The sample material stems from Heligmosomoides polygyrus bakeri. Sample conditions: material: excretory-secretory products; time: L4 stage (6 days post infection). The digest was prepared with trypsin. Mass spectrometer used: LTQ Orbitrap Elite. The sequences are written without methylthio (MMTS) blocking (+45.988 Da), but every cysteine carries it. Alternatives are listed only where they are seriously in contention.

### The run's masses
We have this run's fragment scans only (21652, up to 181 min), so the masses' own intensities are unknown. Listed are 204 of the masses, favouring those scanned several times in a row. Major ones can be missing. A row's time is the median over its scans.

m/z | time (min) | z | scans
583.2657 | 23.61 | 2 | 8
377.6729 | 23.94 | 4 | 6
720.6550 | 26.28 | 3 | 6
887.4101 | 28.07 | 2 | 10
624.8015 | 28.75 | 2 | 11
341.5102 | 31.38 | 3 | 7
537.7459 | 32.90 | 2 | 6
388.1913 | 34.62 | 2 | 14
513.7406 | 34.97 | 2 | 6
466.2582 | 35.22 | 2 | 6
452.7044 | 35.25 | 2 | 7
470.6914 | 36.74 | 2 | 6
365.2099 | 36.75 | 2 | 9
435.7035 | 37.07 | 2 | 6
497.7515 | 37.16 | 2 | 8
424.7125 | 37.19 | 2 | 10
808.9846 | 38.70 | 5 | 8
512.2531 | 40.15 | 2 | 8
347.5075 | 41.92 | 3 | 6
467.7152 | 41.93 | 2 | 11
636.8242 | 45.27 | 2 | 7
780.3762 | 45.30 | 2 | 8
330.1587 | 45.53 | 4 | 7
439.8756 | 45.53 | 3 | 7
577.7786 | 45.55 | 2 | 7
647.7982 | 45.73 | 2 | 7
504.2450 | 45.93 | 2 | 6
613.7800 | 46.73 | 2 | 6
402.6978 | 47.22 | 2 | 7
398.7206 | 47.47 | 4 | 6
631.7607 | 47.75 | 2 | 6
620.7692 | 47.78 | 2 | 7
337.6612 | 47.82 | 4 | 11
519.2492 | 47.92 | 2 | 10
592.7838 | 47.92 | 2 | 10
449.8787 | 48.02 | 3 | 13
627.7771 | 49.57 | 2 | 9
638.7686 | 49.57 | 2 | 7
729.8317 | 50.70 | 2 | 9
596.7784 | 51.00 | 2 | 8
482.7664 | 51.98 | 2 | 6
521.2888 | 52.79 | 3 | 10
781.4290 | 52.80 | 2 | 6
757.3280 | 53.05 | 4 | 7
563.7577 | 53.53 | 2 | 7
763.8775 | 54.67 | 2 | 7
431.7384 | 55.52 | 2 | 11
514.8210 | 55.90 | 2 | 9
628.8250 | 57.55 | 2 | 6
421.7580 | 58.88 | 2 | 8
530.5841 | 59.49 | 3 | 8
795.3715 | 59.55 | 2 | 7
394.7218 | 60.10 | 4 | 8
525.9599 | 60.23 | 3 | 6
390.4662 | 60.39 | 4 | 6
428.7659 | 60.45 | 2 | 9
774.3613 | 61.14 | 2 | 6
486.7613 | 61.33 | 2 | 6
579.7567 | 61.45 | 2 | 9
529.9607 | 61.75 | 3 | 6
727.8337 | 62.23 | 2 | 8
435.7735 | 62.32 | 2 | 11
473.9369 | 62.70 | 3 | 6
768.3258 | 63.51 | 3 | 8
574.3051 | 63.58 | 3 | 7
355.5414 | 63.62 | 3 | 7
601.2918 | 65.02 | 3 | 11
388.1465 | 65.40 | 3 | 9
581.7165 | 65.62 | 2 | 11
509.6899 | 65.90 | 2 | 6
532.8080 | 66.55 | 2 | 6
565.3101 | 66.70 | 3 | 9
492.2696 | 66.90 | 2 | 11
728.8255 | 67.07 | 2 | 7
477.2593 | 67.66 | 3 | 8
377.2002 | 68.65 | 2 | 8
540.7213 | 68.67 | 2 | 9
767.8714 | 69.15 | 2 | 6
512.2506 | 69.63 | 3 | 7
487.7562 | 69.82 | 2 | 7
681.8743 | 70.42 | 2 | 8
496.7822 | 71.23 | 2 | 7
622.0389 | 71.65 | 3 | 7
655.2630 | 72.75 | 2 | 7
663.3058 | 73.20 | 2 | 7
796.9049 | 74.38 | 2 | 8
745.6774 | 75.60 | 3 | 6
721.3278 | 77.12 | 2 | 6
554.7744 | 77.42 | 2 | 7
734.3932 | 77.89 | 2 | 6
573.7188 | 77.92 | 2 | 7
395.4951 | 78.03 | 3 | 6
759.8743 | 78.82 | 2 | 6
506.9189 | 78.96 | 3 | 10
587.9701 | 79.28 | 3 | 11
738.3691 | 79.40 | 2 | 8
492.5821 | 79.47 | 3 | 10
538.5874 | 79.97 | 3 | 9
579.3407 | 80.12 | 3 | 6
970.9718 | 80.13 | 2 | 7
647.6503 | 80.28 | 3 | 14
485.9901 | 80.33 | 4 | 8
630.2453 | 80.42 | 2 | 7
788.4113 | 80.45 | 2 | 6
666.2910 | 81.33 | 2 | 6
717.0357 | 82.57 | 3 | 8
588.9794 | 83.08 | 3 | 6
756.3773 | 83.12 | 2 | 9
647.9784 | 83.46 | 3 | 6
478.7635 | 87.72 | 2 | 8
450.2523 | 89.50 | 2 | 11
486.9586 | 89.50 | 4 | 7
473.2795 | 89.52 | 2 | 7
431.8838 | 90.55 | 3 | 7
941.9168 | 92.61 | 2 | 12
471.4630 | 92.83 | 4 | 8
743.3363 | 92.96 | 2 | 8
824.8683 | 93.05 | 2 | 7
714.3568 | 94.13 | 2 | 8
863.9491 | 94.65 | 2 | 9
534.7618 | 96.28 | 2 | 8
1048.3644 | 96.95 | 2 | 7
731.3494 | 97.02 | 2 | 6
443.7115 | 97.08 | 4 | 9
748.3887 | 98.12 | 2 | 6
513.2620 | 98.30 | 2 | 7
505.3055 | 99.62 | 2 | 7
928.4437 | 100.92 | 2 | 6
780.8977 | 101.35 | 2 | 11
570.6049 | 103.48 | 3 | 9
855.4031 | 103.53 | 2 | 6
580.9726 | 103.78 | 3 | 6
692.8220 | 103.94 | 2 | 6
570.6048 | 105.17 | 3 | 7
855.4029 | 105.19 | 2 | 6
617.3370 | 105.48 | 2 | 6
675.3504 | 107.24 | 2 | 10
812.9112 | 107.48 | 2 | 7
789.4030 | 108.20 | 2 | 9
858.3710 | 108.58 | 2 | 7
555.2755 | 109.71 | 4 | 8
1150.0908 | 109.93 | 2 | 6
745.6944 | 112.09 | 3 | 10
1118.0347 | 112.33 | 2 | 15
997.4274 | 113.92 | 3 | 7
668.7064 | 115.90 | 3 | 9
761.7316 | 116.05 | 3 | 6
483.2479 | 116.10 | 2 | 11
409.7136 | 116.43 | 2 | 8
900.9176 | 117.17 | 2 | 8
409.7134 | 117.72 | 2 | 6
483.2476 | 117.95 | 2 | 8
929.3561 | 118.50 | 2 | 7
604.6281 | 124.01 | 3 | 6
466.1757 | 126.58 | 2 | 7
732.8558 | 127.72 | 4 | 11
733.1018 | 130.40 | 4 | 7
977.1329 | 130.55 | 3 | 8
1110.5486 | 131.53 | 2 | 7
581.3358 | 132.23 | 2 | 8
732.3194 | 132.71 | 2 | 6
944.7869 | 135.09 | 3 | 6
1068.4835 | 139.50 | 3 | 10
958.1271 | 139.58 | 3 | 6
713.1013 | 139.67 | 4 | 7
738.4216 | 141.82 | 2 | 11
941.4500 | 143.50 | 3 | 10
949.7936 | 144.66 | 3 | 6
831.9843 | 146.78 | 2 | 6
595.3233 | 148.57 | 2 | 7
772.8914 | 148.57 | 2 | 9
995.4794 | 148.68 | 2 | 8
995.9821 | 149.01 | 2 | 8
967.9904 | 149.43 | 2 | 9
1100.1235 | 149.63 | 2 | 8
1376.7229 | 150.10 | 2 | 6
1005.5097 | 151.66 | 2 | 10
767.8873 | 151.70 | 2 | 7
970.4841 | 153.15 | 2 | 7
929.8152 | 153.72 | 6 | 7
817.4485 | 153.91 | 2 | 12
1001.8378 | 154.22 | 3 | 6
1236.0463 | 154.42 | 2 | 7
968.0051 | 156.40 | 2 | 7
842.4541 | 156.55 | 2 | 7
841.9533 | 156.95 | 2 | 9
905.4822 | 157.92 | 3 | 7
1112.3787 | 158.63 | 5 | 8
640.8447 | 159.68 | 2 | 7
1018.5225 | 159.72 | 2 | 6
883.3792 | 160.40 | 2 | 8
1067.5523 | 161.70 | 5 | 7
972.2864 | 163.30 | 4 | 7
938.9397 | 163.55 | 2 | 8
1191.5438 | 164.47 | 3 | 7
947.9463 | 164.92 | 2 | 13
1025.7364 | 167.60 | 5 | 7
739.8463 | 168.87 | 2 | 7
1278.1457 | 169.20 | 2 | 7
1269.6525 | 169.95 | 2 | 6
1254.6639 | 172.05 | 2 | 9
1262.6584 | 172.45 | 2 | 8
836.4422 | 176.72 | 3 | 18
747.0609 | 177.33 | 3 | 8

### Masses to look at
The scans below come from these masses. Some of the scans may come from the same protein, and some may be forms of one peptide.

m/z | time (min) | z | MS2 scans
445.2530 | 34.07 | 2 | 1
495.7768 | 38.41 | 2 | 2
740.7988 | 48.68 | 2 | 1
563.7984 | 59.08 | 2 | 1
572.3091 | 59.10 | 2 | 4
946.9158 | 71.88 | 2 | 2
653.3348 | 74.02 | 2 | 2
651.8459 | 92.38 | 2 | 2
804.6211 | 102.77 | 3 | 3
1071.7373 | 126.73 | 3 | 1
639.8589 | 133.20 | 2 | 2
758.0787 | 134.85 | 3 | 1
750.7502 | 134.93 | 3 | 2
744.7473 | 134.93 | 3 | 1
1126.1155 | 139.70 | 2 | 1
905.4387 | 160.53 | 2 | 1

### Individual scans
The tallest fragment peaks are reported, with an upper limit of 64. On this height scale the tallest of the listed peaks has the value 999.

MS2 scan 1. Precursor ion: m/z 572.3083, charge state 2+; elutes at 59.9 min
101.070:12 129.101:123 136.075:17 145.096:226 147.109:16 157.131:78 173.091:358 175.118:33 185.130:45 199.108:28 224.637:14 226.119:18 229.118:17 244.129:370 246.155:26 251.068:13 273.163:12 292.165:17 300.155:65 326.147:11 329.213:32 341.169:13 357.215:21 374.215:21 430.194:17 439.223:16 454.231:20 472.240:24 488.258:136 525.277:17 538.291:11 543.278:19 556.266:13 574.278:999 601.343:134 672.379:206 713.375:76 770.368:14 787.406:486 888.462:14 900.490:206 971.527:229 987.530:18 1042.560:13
Matched peaks:
175.12: y(1)
246.16: y(2)
374.22: y(3)
488.26: y(4)
601.34: y(5)
672.38: y(6)
787.41: y(7)
900.49: y(8)
971.53: y(9)
1042.56: y(10)
173.09: b(2)
244.13: b(3)
357.22: b(4)
472.24: b(5)
543.28: b(6)
226.12: b(3)-H2O
454.23: b(5)-H2O
145.10: a(2)
185.13: int AL
229.12: int LD
300.16: int ALD
101.07: imm. Q
Peptide: TAALDAINQAR, 0.99
From: Venom allergen/ancylostoma secreted protein-like 1 isoform 2 (G4XWW4)

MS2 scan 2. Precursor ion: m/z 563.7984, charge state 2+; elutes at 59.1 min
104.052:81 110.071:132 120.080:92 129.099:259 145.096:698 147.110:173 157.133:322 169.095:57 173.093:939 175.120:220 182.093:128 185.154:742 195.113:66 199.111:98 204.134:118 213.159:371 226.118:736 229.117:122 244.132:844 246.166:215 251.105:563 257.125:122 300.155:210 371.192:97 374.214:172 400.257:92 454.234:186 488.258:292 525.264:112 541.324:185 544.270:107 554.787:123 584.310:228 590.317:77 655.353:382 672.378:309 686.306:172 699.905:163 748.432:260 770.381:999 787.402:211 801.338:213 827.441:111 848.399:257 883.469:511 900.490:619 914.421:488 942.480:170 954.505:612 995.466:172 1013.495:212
Matched peaks: no assignments
Peptide: unknown

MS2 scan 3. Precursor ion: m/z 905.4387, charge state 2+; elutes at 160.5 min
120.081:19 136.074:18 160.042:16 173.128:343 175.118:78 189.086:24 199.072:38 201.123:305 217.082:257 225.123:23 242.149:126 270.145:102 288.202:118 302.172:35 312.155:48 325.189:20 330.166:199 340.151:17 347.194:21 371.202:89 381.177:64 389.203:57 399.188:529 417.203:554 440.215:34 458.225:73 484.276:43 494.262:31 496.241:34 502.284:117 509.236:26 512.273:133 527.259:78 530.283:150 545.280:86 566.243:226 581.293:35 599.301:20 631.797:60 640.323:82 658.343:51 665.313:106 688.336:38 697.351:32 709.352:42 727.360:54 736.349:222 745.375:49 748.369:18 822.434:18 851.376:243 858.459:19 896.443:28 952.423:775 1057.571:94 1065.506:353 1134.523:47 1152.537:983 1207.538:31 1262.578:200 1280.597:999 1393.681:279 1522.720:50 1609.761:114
Matched peaks:
175.12: y(1)
288.20: y(2)
566.24: y(4)
665.31: y(5)
736.35: y(6)
851.38: y(7)
952.42: y(8)
1065.51: y(9)
1152.54: y(10)
1280.60: y(11)
1393.68: y(12)
697.35: y(12) 2+
1522.72: y(13)
1609.76: y(14)
201.12: b(2)
417.20: b(4)
530.28: b(5)
658.34: b(6)
745.38: b(7)
858.46: b(8)
1134.52: y(10)-H2O
1262.58: y(11)-H2O
631.80: y(11)-H2O 2+
688.34: y(12)-H2O 2+
270.15: b(3)-H2O
399.19: b(4)-H2O
512.27: b(5)-H2O
640.32: b(6)-H2O
727.36: b(7)-H2O
173.13: a(2)
389.20: a(4)
502.28: a(5)
896.44: prec-H2O 2+
189.09: int SE-CO
199.07: int SE-H2O
217.08: int SE
242.15: int IQ
302.17: int SLT
312.16: int ISE-H2O
330.17: int ISE
458.23: int SEIQ
Peptide: SISEIQSLTDAVCELR, 0.99
From: Vinculin (HPBE_LOCUS16754, A0A3P8BAW0)

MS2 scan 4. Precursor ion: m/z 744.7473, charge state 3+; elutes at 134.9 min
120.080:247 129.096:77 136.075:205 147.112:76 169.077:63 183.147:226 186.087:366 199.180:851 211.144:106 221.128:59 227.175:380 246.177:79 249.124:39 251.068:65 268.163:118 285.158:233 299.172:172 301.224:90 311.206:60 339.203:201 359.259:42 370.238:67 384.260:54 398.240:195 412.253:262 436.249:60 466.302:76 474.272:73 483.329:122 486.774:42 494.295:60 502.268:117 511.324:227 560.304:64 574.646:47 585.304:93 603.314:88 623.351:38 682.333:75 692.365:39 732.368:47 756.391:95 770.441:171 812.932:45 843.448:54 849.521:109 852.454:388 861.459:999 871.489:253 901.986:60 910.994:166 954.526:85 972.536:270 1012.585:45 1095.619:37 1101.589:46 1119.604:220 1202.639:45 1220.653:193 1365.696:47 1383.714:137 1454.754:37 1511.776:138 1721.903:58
Matched peaks:
147.11: y(1)
770.44: y(7)
871.49: y(8)
436.25: y(8) 2+
972.54: y(9)
486.77: y(9) 2+
1119.60: y(10)
560.30: y(10) 2+
1220.65: y(11)
1383.71: y(12)
692.37: y(12) 2+
1454.75: y(13)
1511.78: y(14)
756.39: y(14) 2+
812.93: y(15) 2+
1721.90: y(16)
861.46: y(16) 2+
910.99: y(17) 2+
227.18: b(2)
412.25: b(4)
511.32: b(5)
849.52: b(9)
1012.59: b(10)
954.53: y(9)-H2O
1101.59: y(10)-H2O
1202.64: y(11)-H2O
1365.70: y(12)-H2O
852.45: y(16)-H2O 2+
901.99: y(17)-H2O 2+
494.30: b(5)-NH3
1095.62: b(11)-H2O
199.18: a(2)
384.26: a(4)
483.33: a(5)
183.15: int PI-CO
186.09: int GQ
211.14: int PI
221.13: int TF-CO
249.12: int TF
285.16: int GQV
299.17: int IGQ
339.20: int PIGA
398.24: int IGQV
502.27: int PIGAY
603.31: int PIGAYT
120.08: imm. F
136.08: imm. Y
Peptide: LIGQVPIGAYTFTTAT[-18.0106]QEIVK, 0.60 / LIGQVPIGAYTFTTATQE[-18.0106]IVK, 0.25
Localization is not certain.
From: Venom allergen/ancylostoma secreted protein-like 1 isoform 2 (G4XWW4)

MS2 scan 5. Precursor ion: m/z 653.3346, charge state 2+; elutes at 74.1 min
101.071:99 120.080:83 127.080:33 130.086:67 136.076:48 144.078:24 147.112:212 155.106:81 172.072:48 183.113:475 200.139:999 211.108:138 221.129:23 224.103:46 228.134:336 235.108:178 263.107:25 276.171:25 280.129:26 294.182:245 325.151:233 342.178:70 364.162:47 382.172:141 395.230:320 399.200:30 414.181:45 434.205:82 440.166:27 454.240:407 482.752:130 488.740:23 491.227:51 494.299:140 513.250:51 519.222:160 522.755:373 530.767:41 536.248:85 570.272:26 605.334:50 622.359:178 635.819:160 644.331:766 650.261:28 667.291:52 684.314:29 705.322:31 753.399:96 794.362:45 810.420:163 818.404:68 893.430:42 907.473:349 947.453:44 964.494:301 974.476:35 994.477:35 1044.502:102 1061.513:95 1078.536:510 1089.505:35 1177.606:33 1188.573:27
Matched peaks:
147.11: y(1)
294.18: y(2)
395.23: y(3)
494.30: y(4)
622.36: y(5)
753.40: y(6)
810.42: y(7)
907.47: y(8)
454.24: y(8) 2+
964.49: y(9)
482.75: y(9) 2+
1078.54: y(10)
1177.61: y(11)
228.13: b(2)
342.18: b(3)
399.20: b(4)
684.31: b(7)
130.09: y(1)-NH3
276.17: y(2)-H2O
605.33: y(5)-NH3
1061.51: y(10)-NH3
530.77: y(10)-H2O 2+
211.11: b(2)-NH3
325.15: b(3)-NH3
382.17: b(4)-NH3
536.25: b(6)-NH3
667.29: b(7)-NH3
794.36: b(8)-H2O
893.43: b(9)-H2O
994.48: b(10)-H2O
101.07: a(1)
200.14: a(2)
644.33: prec-H2O 2+
144.08: int NG-CO
172.07: int NG
414.18: int PGMQ
513.25: int PGMQV
120.08: imm. F
Peptide: QVNGPGMQVTFK, 0.99
From: Venom allergen/ancylostoma secreted protein-like 1 isoform 2 (G4XWW4)

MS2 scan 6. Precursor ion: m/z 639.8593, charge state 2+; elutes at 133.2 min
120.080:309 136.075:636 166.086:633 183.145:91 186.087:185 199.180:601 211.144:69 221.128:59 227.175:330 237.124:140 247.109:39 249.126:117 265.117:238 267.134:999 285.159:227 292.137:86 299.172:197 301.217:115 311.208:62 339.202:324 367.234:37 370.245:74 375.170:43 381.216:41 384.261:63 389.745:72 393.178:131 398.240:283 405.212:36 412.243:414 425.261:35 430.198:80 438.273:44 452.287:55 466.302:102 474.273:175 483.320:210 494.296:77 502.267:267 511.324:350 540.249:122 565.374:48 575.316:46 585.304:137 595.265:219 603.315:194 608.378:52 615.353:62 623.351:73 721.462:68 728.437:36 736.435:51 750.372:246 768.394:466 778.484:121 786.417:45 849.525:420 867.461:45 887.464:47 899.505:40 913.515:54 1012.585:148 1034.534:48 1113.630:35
Matched peaks:
166.09: y(1)
267.13: y(2)
430.20: y(3)
768.39: y(7)
867.46: y(8)
227.18: b(2)
511.32: b(5)
608.38: b(6)
721.46: b(7)
778.48: b(8)
849.53: b(9)
1012.59: b(10)
1113.63: b(11)
249.13: y(2)-H2O
540.25: y(5)-H2O
1034.53: y(10)-H2O
494.30: b(5)-NH3
199.18: a(2)
186.09: int GQ
211.14: int PI
237.12: int YT-CO
247.11: int YT-H2O
265.12: int YT
299.17: int IGQ
339.20: int PIGA
367.23: int VPIG
393.18: int GAYT
398.24: int IGQV
405.21: int IGAY
438.27: int QVPI
502.27: int PIGAY
603.32: int PIGAYT
120.08: imm. F
136.08: imm. Y
Peptide: LIGQVPIGAYTF, 0.99
From: Venom allergen/ancylostoma secreted protein-like 1 isoform 2 (G4XWW4)

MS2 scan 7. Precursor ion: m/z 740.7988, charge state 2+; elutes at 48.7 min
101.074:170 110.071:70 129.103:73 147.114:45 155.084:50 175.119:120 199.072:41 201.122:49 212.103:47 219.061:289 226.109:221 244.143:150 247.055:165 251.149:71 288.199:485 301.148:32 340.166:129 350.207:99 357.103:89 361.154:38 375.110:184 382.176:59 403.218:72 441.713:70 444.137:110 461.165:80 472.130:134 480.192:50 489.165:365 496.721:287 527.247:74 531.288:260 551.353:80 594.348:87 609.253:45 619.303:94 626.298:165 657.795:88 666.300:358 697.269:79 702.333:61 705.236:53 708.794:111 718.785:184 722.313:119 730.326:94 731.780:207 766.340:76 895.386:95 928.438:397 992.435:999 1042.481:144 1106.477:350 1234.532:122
Matched peaks:
175.12: y(1)
288.20: y(2)
619.30: y(5)
766.34: y(6)
895.39: y(7)
992.44: y(8)
496.72: y(8) 2+
1106.48: y(9)
1234.53: y(10)
666.30: y(11) 2+
247.06: b(2)
375.11: b(3)
489.17: b(4)
928.44: y(8)-CH4SO
1042.48: y(9)-CH4SO
609.25: y(10)-NH3 2+
357.10: b(3)-H2O
472.13: b(4)-NH3
219.06: a(2)
461.17: a(4)
708.79: prec-CH4SO 2+
731.78: prec-H2O 2+
212.10: int NP
705.24: int PQ[+0.9840]M[+15.9949]TDD
Peptide: CPQNPQ[+0.9840]M[+15.9949]TDDLR, 0.50 / CPQNPQ[+0.9840]M[+15.9949]TDDIR, 0.50
The I/L forms fit the peaks equally well.
From: Venom allergen/ancylostoma secreted protein-like 1 isoform 2 (G4XWW4)

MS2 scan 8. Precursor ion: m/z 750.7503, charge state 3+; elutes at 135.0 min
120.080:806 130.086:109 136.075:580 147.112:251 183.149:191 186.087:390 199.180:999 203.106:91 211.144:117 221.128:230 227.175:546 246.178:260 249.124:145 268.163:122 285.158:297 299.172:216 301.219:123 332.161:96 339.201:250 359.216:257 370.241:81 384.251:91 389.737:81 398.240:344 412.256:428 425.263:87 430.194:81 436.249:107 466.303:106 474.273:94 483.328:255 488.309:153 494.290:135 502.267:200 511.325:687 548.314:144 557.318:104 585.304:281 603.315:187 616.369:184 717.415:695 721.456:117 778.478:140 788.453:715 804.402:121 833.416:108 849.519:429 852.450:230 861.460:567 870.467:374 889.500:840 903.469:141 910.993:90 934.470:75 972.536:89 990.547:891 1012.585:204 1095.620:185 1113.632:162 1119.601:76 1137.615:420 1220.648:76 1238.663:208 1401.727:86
Against scan 6, the neutral mass is about 971.53 Da heavier. Shared peaks include that scan's b(2), b(5), b(7), b(8), b(9), b(10) and b(11). Shifted by that mass: scan 6's y(1) to 1137.62 (y(10) here), y(2) to 1238.66 (y(11) here), y(3) to 1401.73 (y(12) here).
Matched peaks:
147.11: y(1)
246.18: y(2)
488.31: y(4)
616.37: y(5)
717.42: y(6)
788.45: y(7)
889.50: y(8)
990.55: y(9)
1137.62: y(10)
1238.66: y(11)
1401.73: y(12)
870.47: y(16) 2+
227.18: b(2)
412.26: b(4)
511.33: b(5)
721.46: b(7)
778.48: b(8)
849.52: b(9)
1012.59: b(10)
1113.63: b(11)
130.09: y(1)-NH3
436.25: y(8)-H2O 2+
972.54: y(9)-H2O
1119.60: y(10)-H2O
1220.65: y(11)-H2O
861.46: y(16)-H2O 2+
910.99: y(17)-H2O 2+
1095.62: b(11)-H2O
199.18: a(2)
483.33: a(5)
183.15: int PI-CO
186.09: int GQ
211.14: int PI
221.13: int TF-CO
249.12: int TF
285.16: int GQV
299.17: int IGQ
339.20: int PIGA
398.24: int IGQV
430.19: int ATQE
502.27: int PIGAY
603.32: int PIGAYT
120.08: imm. F
136.08: imm. Y
Peptide: LIGQVPIGAYTFTTATQEIVK, 0.99
From: Venom allergen/ancylostoma secreted protein-like 1 isoform 2 (G4XWW4)

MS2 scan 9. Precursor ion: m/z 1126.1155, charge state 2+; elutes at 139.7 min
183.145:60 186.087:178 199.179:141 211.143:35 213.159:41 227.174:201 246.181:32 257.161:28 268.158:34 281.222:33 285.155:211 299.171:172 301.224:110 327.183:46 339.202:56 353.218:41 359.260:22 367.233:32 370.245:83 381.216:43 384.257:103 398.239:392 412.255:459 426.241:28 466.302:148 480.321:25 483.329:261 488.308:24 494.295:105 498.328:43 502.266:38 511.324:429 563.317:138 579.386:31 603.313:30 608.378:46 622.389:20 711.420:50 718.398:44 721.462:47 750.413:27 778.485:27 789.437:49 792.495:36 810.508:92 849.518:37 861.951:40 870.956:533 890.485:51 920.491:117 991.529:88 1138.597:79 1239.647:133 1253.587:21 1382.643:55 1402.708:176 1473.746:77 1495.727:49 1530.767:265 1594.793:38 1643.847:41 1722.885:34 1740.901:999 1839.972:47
Relative to scan 8, the neutral mass is about 0.99 Da heavier. Recurring here: that scan's b(2), b(4), b(5), b(7), b(8), b(9), y(2) and y(4). Shifted by that mass: scan 8's y(6) to 718.40, y(7) to 789.44, y(8) to 890.49, y(9) to 991.53, y(10) to 1138.60.
Matched peaks:
246.18: y(2)
488.31: y(4)
718.40: y(6)
789.44: y(7)
890.49: y(8)
991.53: y(9)
1138.60: y(10)
1239.65: y(11)
1402.71: y(12)
1473.75: y(13)
1530.77: y(14)
1643.85: y(15)
1740.90: y(16)
870.96: y(16) 2+
1839.97: y(17)
920.49: y(17) 2+
227.17: b(2)
412.26: b(4)
511.32: b(5)
608.38: b(6)
721.46: b(7)
778.49: b(8)
849.52: b(9)
1722.89: y(16)-H2O
861.95: y(16)-H2O 2+
494.30: b(5)-NH3
199.18: a(2)
384.26: a(4)
483.33: a(5)
186.09: int GQ
211.14: int PI
213.16: int IV
285.16: int GQV
299.17: int IGQ
339.20: int PIGA
367.23: int VPIG
398.24: int IGQV
502.27: int PIGAY
603.31: int PIGAYT
Peptide: LIGQVPIGAYTFTTATQ[+0.9840]EIVK, 0.98
From: Venom allergen/ancylostoma secreted protein-like 1 isoform 2 (G4XWW4)

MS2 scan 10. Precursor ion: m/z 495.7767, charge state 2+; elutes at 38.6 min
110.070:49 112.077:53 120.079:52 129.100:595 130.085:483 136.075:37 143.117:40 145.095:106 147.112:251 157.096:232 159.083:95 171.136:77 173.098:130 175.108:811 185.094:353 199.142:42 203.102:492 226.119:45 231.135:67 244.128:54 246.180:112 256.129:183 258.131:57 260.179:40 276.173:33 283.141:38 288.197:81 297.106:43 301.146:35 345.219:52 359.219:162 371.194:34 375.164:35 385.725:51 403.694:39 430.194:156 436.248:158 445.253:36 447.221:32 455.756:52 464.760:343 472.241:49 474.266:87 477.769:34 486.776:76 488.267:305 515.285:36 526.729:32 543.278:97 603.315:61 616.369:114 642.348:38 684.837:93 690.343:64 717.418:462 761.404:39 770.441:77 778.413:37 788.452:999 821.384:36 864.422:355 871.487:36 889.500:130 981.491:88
Relative to scan 8, this peptide measures about 1259.69 Da lighter. Shared peaks include scan 8's y(1), y(2), y(5), y(6), y(7) and y(8).
Matched peaks:
147.11: y(1)
246.18: y(2)
616.37: y(5)
717.42: y(6)
788.45: y(7)
889.50: y(8)
445.25: y(8) 2+
203.10: b(2)
130.09: y(1)-NH3
770.44: y(7)-H2O
385.73: y(7)-H2O 2+
871.49: y(8)-H2O
436.25: y(8)-H2O 2+
185.09: b(2)-H2O
256.13: b(3)-H2O
175.11: a(2)
486.78: prec-H2O 2+
371.19: int QEI
430.19: int ATQE
472.24: int TQEI
Peptide: TTATQEIVK, 0.99
From: Venom allergen/ancylostoma secreted protein-like 1 isoform 2 (G4XWW4)

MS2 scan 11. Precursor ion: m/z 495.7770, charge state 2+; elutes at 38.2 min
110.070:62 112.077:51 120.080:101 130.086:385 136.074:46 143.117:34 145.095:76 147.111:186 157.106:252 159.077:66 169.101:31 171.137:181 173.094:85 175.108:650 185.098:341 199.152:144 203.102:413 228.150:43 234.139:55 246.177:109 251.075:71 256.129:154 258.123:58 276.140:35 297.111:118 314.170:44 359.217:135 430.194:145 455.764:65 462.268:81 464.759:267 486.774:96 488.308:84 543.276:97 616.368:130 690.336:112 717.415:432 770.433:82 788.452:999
The same precursor as scan 10 and at about the same time. Shared peaks include scan 10's b(2), y(1), y(5), y(6) and y(7).
Matched peaks:
147.11: y(1)
488.31: y(4)
616.37: y(5)
717.42: y(6)
788.45: y(7)
203.10: b(2)
130.09: y(1)-NH3
256.13: b(3)-H2O
175.11: a(2)
486.77: prec-H2O 2+
173.09: int TA
430.19: int ATQE
Peptide: TTATQEIVK, 0.99
From: Venom allergen/ancylostoma secreted protein-like 1 isoform 2 (G4XWW4)

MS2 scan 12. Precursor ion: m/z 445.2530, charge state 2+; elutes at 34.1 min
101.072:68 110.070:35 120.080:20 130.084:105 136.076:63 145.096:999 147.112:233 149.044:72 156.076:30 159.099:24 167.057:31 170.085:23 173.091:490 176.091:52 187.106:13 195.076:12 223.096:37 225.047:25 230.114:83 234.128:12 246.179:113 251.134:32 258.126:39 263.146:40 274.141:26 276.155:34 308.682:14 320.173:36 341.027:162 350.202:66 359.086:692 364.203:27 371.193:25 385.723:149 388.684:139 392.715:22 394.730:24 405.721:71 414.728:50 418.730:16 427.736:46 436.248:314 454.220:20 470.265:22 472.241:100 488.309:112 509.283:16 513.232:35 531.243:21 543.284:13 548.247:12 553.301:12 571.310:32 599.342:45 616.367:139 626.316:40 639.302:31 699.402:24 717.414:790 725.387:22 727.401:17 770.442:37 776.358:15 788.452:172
Compared with scan 10, this peptide measures about 101.05 Da lighter. Shared peaks include scan 10's y(1), y(2), y(5), y(6) and y(7). Shifted by that mass, divided by the ion's charge: that scan's y(8) 2+ to 394.73 (y(7) 2+ here).
Matched peaks:
147.11: y(1)
246.18: y(2)
488.31: y(4)
616.37: y(5)
308.68: y(5) 2+
717.41: y(6)
788.45: y(7)
394.73: y(7) 2+
173.09: b(2)
274.14: b(3)
531.24: b(5)
130.08: y(1)-NH3
599.34: y(5)-NH3
699.40: y(6)-H2O
350.20: y(6)-H2O 2+
770.44: y(7)-H2O
385.72: y(7)-H2O 2+
513.23: b(5)-H2O
626.32: b(6)-H2O
725.39: b(7)-H2O
145.10: a(2)
436.25: prec-H2O 2+
230.11: int TQ
371.19: int QEI
470.27: int QEIV
472.24: int TQEI
101.07: imm. Q
Peptide: TATQEIVK, 0.99
From: Venom allergen/ancylostoma secreted protein-like 1 isoform 2 (G4XWW4)

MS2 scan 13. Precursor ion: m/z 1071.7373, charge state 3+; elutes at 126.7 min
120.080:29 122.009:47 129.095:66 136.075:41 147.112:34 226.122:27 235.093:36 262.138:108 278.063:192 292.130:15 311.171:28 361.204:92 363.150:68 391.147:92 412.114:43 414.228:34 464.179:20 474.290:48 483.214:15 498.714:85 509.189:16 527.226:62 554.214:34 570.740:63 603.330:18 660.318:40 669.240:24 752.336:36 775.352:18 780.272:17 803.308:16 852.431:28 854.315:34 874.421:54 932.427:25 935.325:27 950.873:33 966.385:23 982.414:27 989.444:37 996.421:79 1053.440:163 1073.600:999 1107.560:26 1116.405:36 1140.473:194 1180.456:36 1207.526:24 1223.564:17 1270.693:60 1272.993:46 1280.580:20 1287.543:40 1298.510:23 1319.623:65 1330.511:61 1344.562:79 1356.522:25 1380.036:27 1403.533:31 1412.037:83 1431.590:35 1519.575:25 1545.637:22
Matched peaks:
147.11: y(1)
262.14: y(2)
361.20: y(3)
474.29: y(4)
603.33: y(5)
752.34: y(6)
996.42: y(8)
498.71: y(8) 2+
1053.44: y(9)
527.23: y(9) 2+
1140.47: y(10)
570.74: y(10) 2+
1287.54: y(11)
1344.56: y(12)
1431.59: y(13)
1545.64: y(14)
1116.41: y(19) 2+
1180.46: y(20) 2+
1272.99: y(22) 2+
1330.51: y(23) 2+
1412.04: y(24) 2+
278.06: b(3)
391.15: b(4)
554.21: b(5)
669.24: b(6)
854.32: b(8)
982.41: b(9)
1207.53: b(11)
1356.52: b(12)
1519.58: b(13)
935.33: b(16) 2+
932.43: y(8)-CH4SO
989.44: y(9)-CH4SO
1298.51: y(23)-CH4SO 2+
1380.04: y(24)-CH4SO 2+
1403.53: y(24)-NH3 2+
363.15: a(4)
292.13: int SGF
464.18: int YDGQ
120.08: imm. F
136.08: imm. Y
Peptide: GACLYDGQKPQCYCNSGFSGPM[+15.9949]CEIVDK, 0.99
From: EGF-like domain-containing protein (HPBE_LOCUS13055, A0A3P7Z4N2)

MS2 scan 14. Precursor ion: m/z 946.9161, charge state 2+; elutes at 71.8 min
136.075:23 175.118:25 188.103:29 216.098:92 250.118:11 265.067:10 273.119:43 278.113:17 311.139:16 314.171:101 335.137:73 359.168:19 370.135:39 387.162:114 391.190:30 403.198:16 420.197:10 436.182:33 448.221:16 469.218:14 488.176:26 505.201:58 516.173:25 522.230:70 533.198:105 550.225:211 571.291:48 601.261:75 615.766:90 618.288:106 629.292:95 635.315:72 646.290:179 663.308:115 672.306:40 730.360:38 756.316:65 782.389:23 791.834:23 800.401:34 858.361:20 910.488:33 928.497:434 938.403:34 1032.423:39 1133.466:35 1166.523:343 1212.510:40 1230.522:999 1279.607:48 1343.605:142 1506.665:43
Matched peaks:
175.12: y(1)
469.22: y(3)
858.36: y(6)
1032.42: y(8)
1133.47: y(9)
1230.52: y(10)
615.77: y(10) 2+
1343.61: y(11)
672.31: y(11) 2+
1506.67: y(12)
216.10: b(2)
273.12: b(3)
387.16: b(4)
550.23: b(5)
663.31: b(6)
1166.52: y(10)-CH4SO
1212.51: y(10)-H2O
1279.61: y(11)-CH4SO
370.14: b(4)-NH3
533.20: b(5)-NH3
188.10: a(2)
359.17: a(4)
522.23: a(5)
635.32: a(6)
938.40: prec-NH3 2+
250.12: int NY-CO
278.11: int NY
335.14: int GNY
436.18: int TGNY
448.22: int GNYL
136.08: imm. Y
Peptide: NTGNYLPTSSNM[+15.9949]QYMR, 0.90 / NTGNYLPTSSNMQYM[+15.9949]R, 0.10
Localization is not certain.
From: Venom allergen/ancylostoma secreted protein-like 1 isoform 2 (G4XWW4)

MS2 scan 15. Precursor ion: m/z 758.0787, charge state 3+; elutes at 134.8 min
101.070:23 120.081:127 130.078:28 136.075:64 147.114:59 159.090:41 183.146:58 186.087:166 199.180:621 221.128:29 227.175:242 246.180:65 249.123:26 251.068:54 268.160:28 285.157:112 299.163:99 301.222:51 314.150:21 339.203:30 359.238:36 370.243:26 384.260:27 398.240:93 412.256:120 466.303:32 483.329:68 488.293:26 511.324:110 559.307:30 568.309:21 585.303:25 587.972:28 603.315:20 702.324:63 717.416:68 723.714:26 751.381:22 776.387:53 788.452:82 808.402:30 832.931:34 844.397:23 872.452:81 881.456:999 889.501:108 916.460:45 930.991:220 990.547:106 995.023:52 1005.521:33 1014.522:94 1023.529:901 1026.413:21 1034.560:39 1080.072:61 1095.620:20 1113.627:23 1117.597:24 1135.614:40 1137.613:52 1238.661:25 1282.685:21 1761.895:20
Matched peaks: no assignments
Peptide: no reliable match

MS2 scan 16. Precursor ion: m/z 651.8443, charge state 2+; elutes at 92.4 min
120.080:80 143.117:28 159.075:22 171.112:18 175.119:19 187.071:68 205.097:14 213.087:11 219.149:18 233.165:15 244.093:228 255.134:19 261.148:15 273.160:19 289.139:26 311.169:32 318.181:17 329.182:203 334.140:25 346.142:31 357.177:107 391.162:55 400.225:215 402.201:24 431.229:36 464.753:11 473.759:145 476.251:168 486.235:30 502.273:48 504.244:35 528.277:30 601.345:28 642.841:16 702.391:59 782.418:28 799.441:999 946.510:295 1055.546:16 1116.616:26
Matched peaks:
175.12: y(1)
502.27: y(4)
601.35: y(5)
702.39: y(6)
799.44: y(7)
400.23: y(7) 2+
946.51: y(8)
473.76: y(8) 2+
1116.62: y(10)
187.07: b(2)
244.09: b(3)
357.18: b(4)
504.24: b(5)
782.42: y(7)-NH3
464.75: y(8)-H2O 2+
486.24: b(5)-H2O
159.08: a(2)
329.18: a(4)
476.25: a(5)
642.84: prec-H2O 2+
143.12: int GL-CO
171.11: int GL
318.18: int GLF
120.08: imm. F
Peptide: GEGLFPTVNVNR, 0.99
From: EGF-like domain-containing protein (HPBE_LOCUS13055, A0A3P7Z4N2)

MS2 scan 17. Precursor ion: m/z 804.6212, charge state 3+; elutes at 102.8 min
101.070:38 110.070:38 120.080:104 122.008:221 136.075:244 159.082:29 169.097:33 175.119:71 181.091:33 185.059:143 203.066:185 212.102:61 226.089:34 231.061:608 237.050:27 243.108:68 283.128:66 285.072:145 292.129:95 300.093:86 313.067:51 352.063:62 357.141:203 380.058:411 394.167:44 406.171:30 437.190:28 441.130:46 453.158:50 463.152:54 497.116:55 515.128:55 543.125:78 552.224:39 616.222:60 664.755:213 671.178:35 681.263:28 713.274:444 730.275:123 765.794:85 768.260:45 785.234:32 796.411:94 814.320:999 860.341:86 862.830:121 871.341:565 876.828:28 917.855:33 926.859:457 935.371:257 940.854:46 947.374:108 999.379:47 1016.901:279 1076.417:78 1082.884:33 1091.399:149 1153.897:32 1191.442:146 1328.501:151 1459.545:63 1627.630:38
Matched peaks:
175.12: y(1)
453.16: y(3)
616.22: y(4)
713.27: y(5)
357.14: y(5) 2+
860.34: y(6)
947.37: y(7)
1076.42: y(8)
1191.44: y(9)
1328.50: y(10)
664.76: y(10) 2+
1459.55: y(11)
730.28: y(11) 2+
765.79: y(12) 2+
1627.63: y(13)
814.32: y(13) 2+
871.34: y(14) 2+
935.37: y(15) 2+
1016.90: y(16) 2+
1091.40: y(17) 2+
231.06: b(2)
380.06: b(3)
543.13: b(4)
671.18: b(5)
862.83: y(14)-NH3 2+
926.86: y(15)-NH3 2+
1082.88: y(17)-NH3 2+
203.07: a(2)
352.06: a(3)
515.13: a(4)
169.10: int PA
212.10: int NP
243.11: int QN
285.07: int CY-CO
292.13: int YQ
313.07: int CY
406.17: int YQN
552.22: int PAMHD
681.26: int PAMHDE
101.07: imm. Q
110.07: imm. H
120.08: imm. F
136.08: imm. Y
Peptide: DDCYQNPAMHDESFPYCER, 0.99
From: EGF-like domain-containing protein (HPBE_LOCUS13055, A0A3P7Z4N2)

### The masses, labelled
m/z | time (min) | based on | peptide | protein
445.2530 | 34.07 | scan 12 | TATQEIVK | Venom allergen/ancylostoma secreted protein-like 1 isoform 2 (G4XWW4)
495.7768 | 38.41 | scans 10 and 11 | TTATQEIVK | Venom allergen/ancylostoma secreted protein-like 1 isoform 2 (G4XWW4)
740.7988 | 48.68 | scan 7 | CPQNPQ[+0.9840]M[+15.9949]TDDLR (I or L uncertain) | Venom allergen/ancylostoma secreted protein-like 1 isoform 2 (G4XWW4)
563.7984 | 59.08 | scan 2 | unknown | -
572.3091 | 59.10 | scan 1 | TAALDAINQAR | Venom allergen/ancylostoma secreted protein-like 1 isoform 2 (G4XWW4)
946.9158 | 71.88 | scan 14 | NTGNYLPTSSNM[+15.9949]QYMR (site uncertain) | Venom allergen/ancylostoma secreted protein-like 1 isoform 2 (G4XWW4)
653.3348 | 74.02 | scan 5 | QVNGPGMQVTFK | Venom allergen/ancylostoma secreted protein-like 1 isoform 2 (G4XWW4)
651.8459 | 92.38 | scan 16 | GEGLFPTVNVNR | EGF-like domain-containing protein (A0A3P7Z4N2)
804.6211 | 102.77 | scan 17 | DDCYQNPAMHDESFPYCER | EGF-like domain-containing protein (A0A3P7Z4N2)
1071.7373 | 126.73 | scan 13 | GACLYDGQKPQCYCNSGFSGPM[+15.9949]CEIVDK | EGF-like domain-containing protein (A0A3P7Z4N2)
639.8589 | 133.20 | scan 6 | LIGQVPIGAYTF | Venom allergen/ancylostoma secreted protein-like 1 isoform 2 (G4XWW4)
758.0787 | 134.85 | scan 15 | unknown | -
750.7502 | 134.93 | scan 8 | LIGQVPIGAYTFTTATQEIVK | Venom allergen/ancylostoma secreted protein-like 1 isoform 2 (G4XWW4)
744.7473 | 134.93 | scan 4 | LIGQVPIGAYTFTTAT[-18.0106]QEIVK (site uncertain) | Venom allergen/ancylostoma secreted protein-like 1 isoform 2 (G4XWW4)
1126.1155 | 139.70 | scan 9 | LIGQVPIGAYTFTTATQ[+0.9840]EIVK | Venom allergen/ancylostoma secreted protein-like 1 isoform 2 (G4XWW4)
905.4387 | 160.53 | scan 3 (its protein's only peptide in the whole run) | SISEIQSLTDAVCELR | Vinculin (A0A3P8BAW0) (rests on one peptide)

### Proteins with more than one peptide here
- Scans 1, 4, 5, 6, 7, 8, 9, 10, 11, 12 and 14: 8 peptides of Venom allergen/ancylostoma secreted protein-like 1 isoform 2 (G4XWW4). These scans cover residues 33-43, 283-294, 316-331, 357-377 and 385-396 of its 472 residues.
- Scans 13, 16 and 17: 3 peptides of EGF-like domain-containing protein (HPBE_LOCUS13055, A0A3P7Z4N2). These scans cover residues 73-91, 101-128 and 705-716 of its 1462 residues.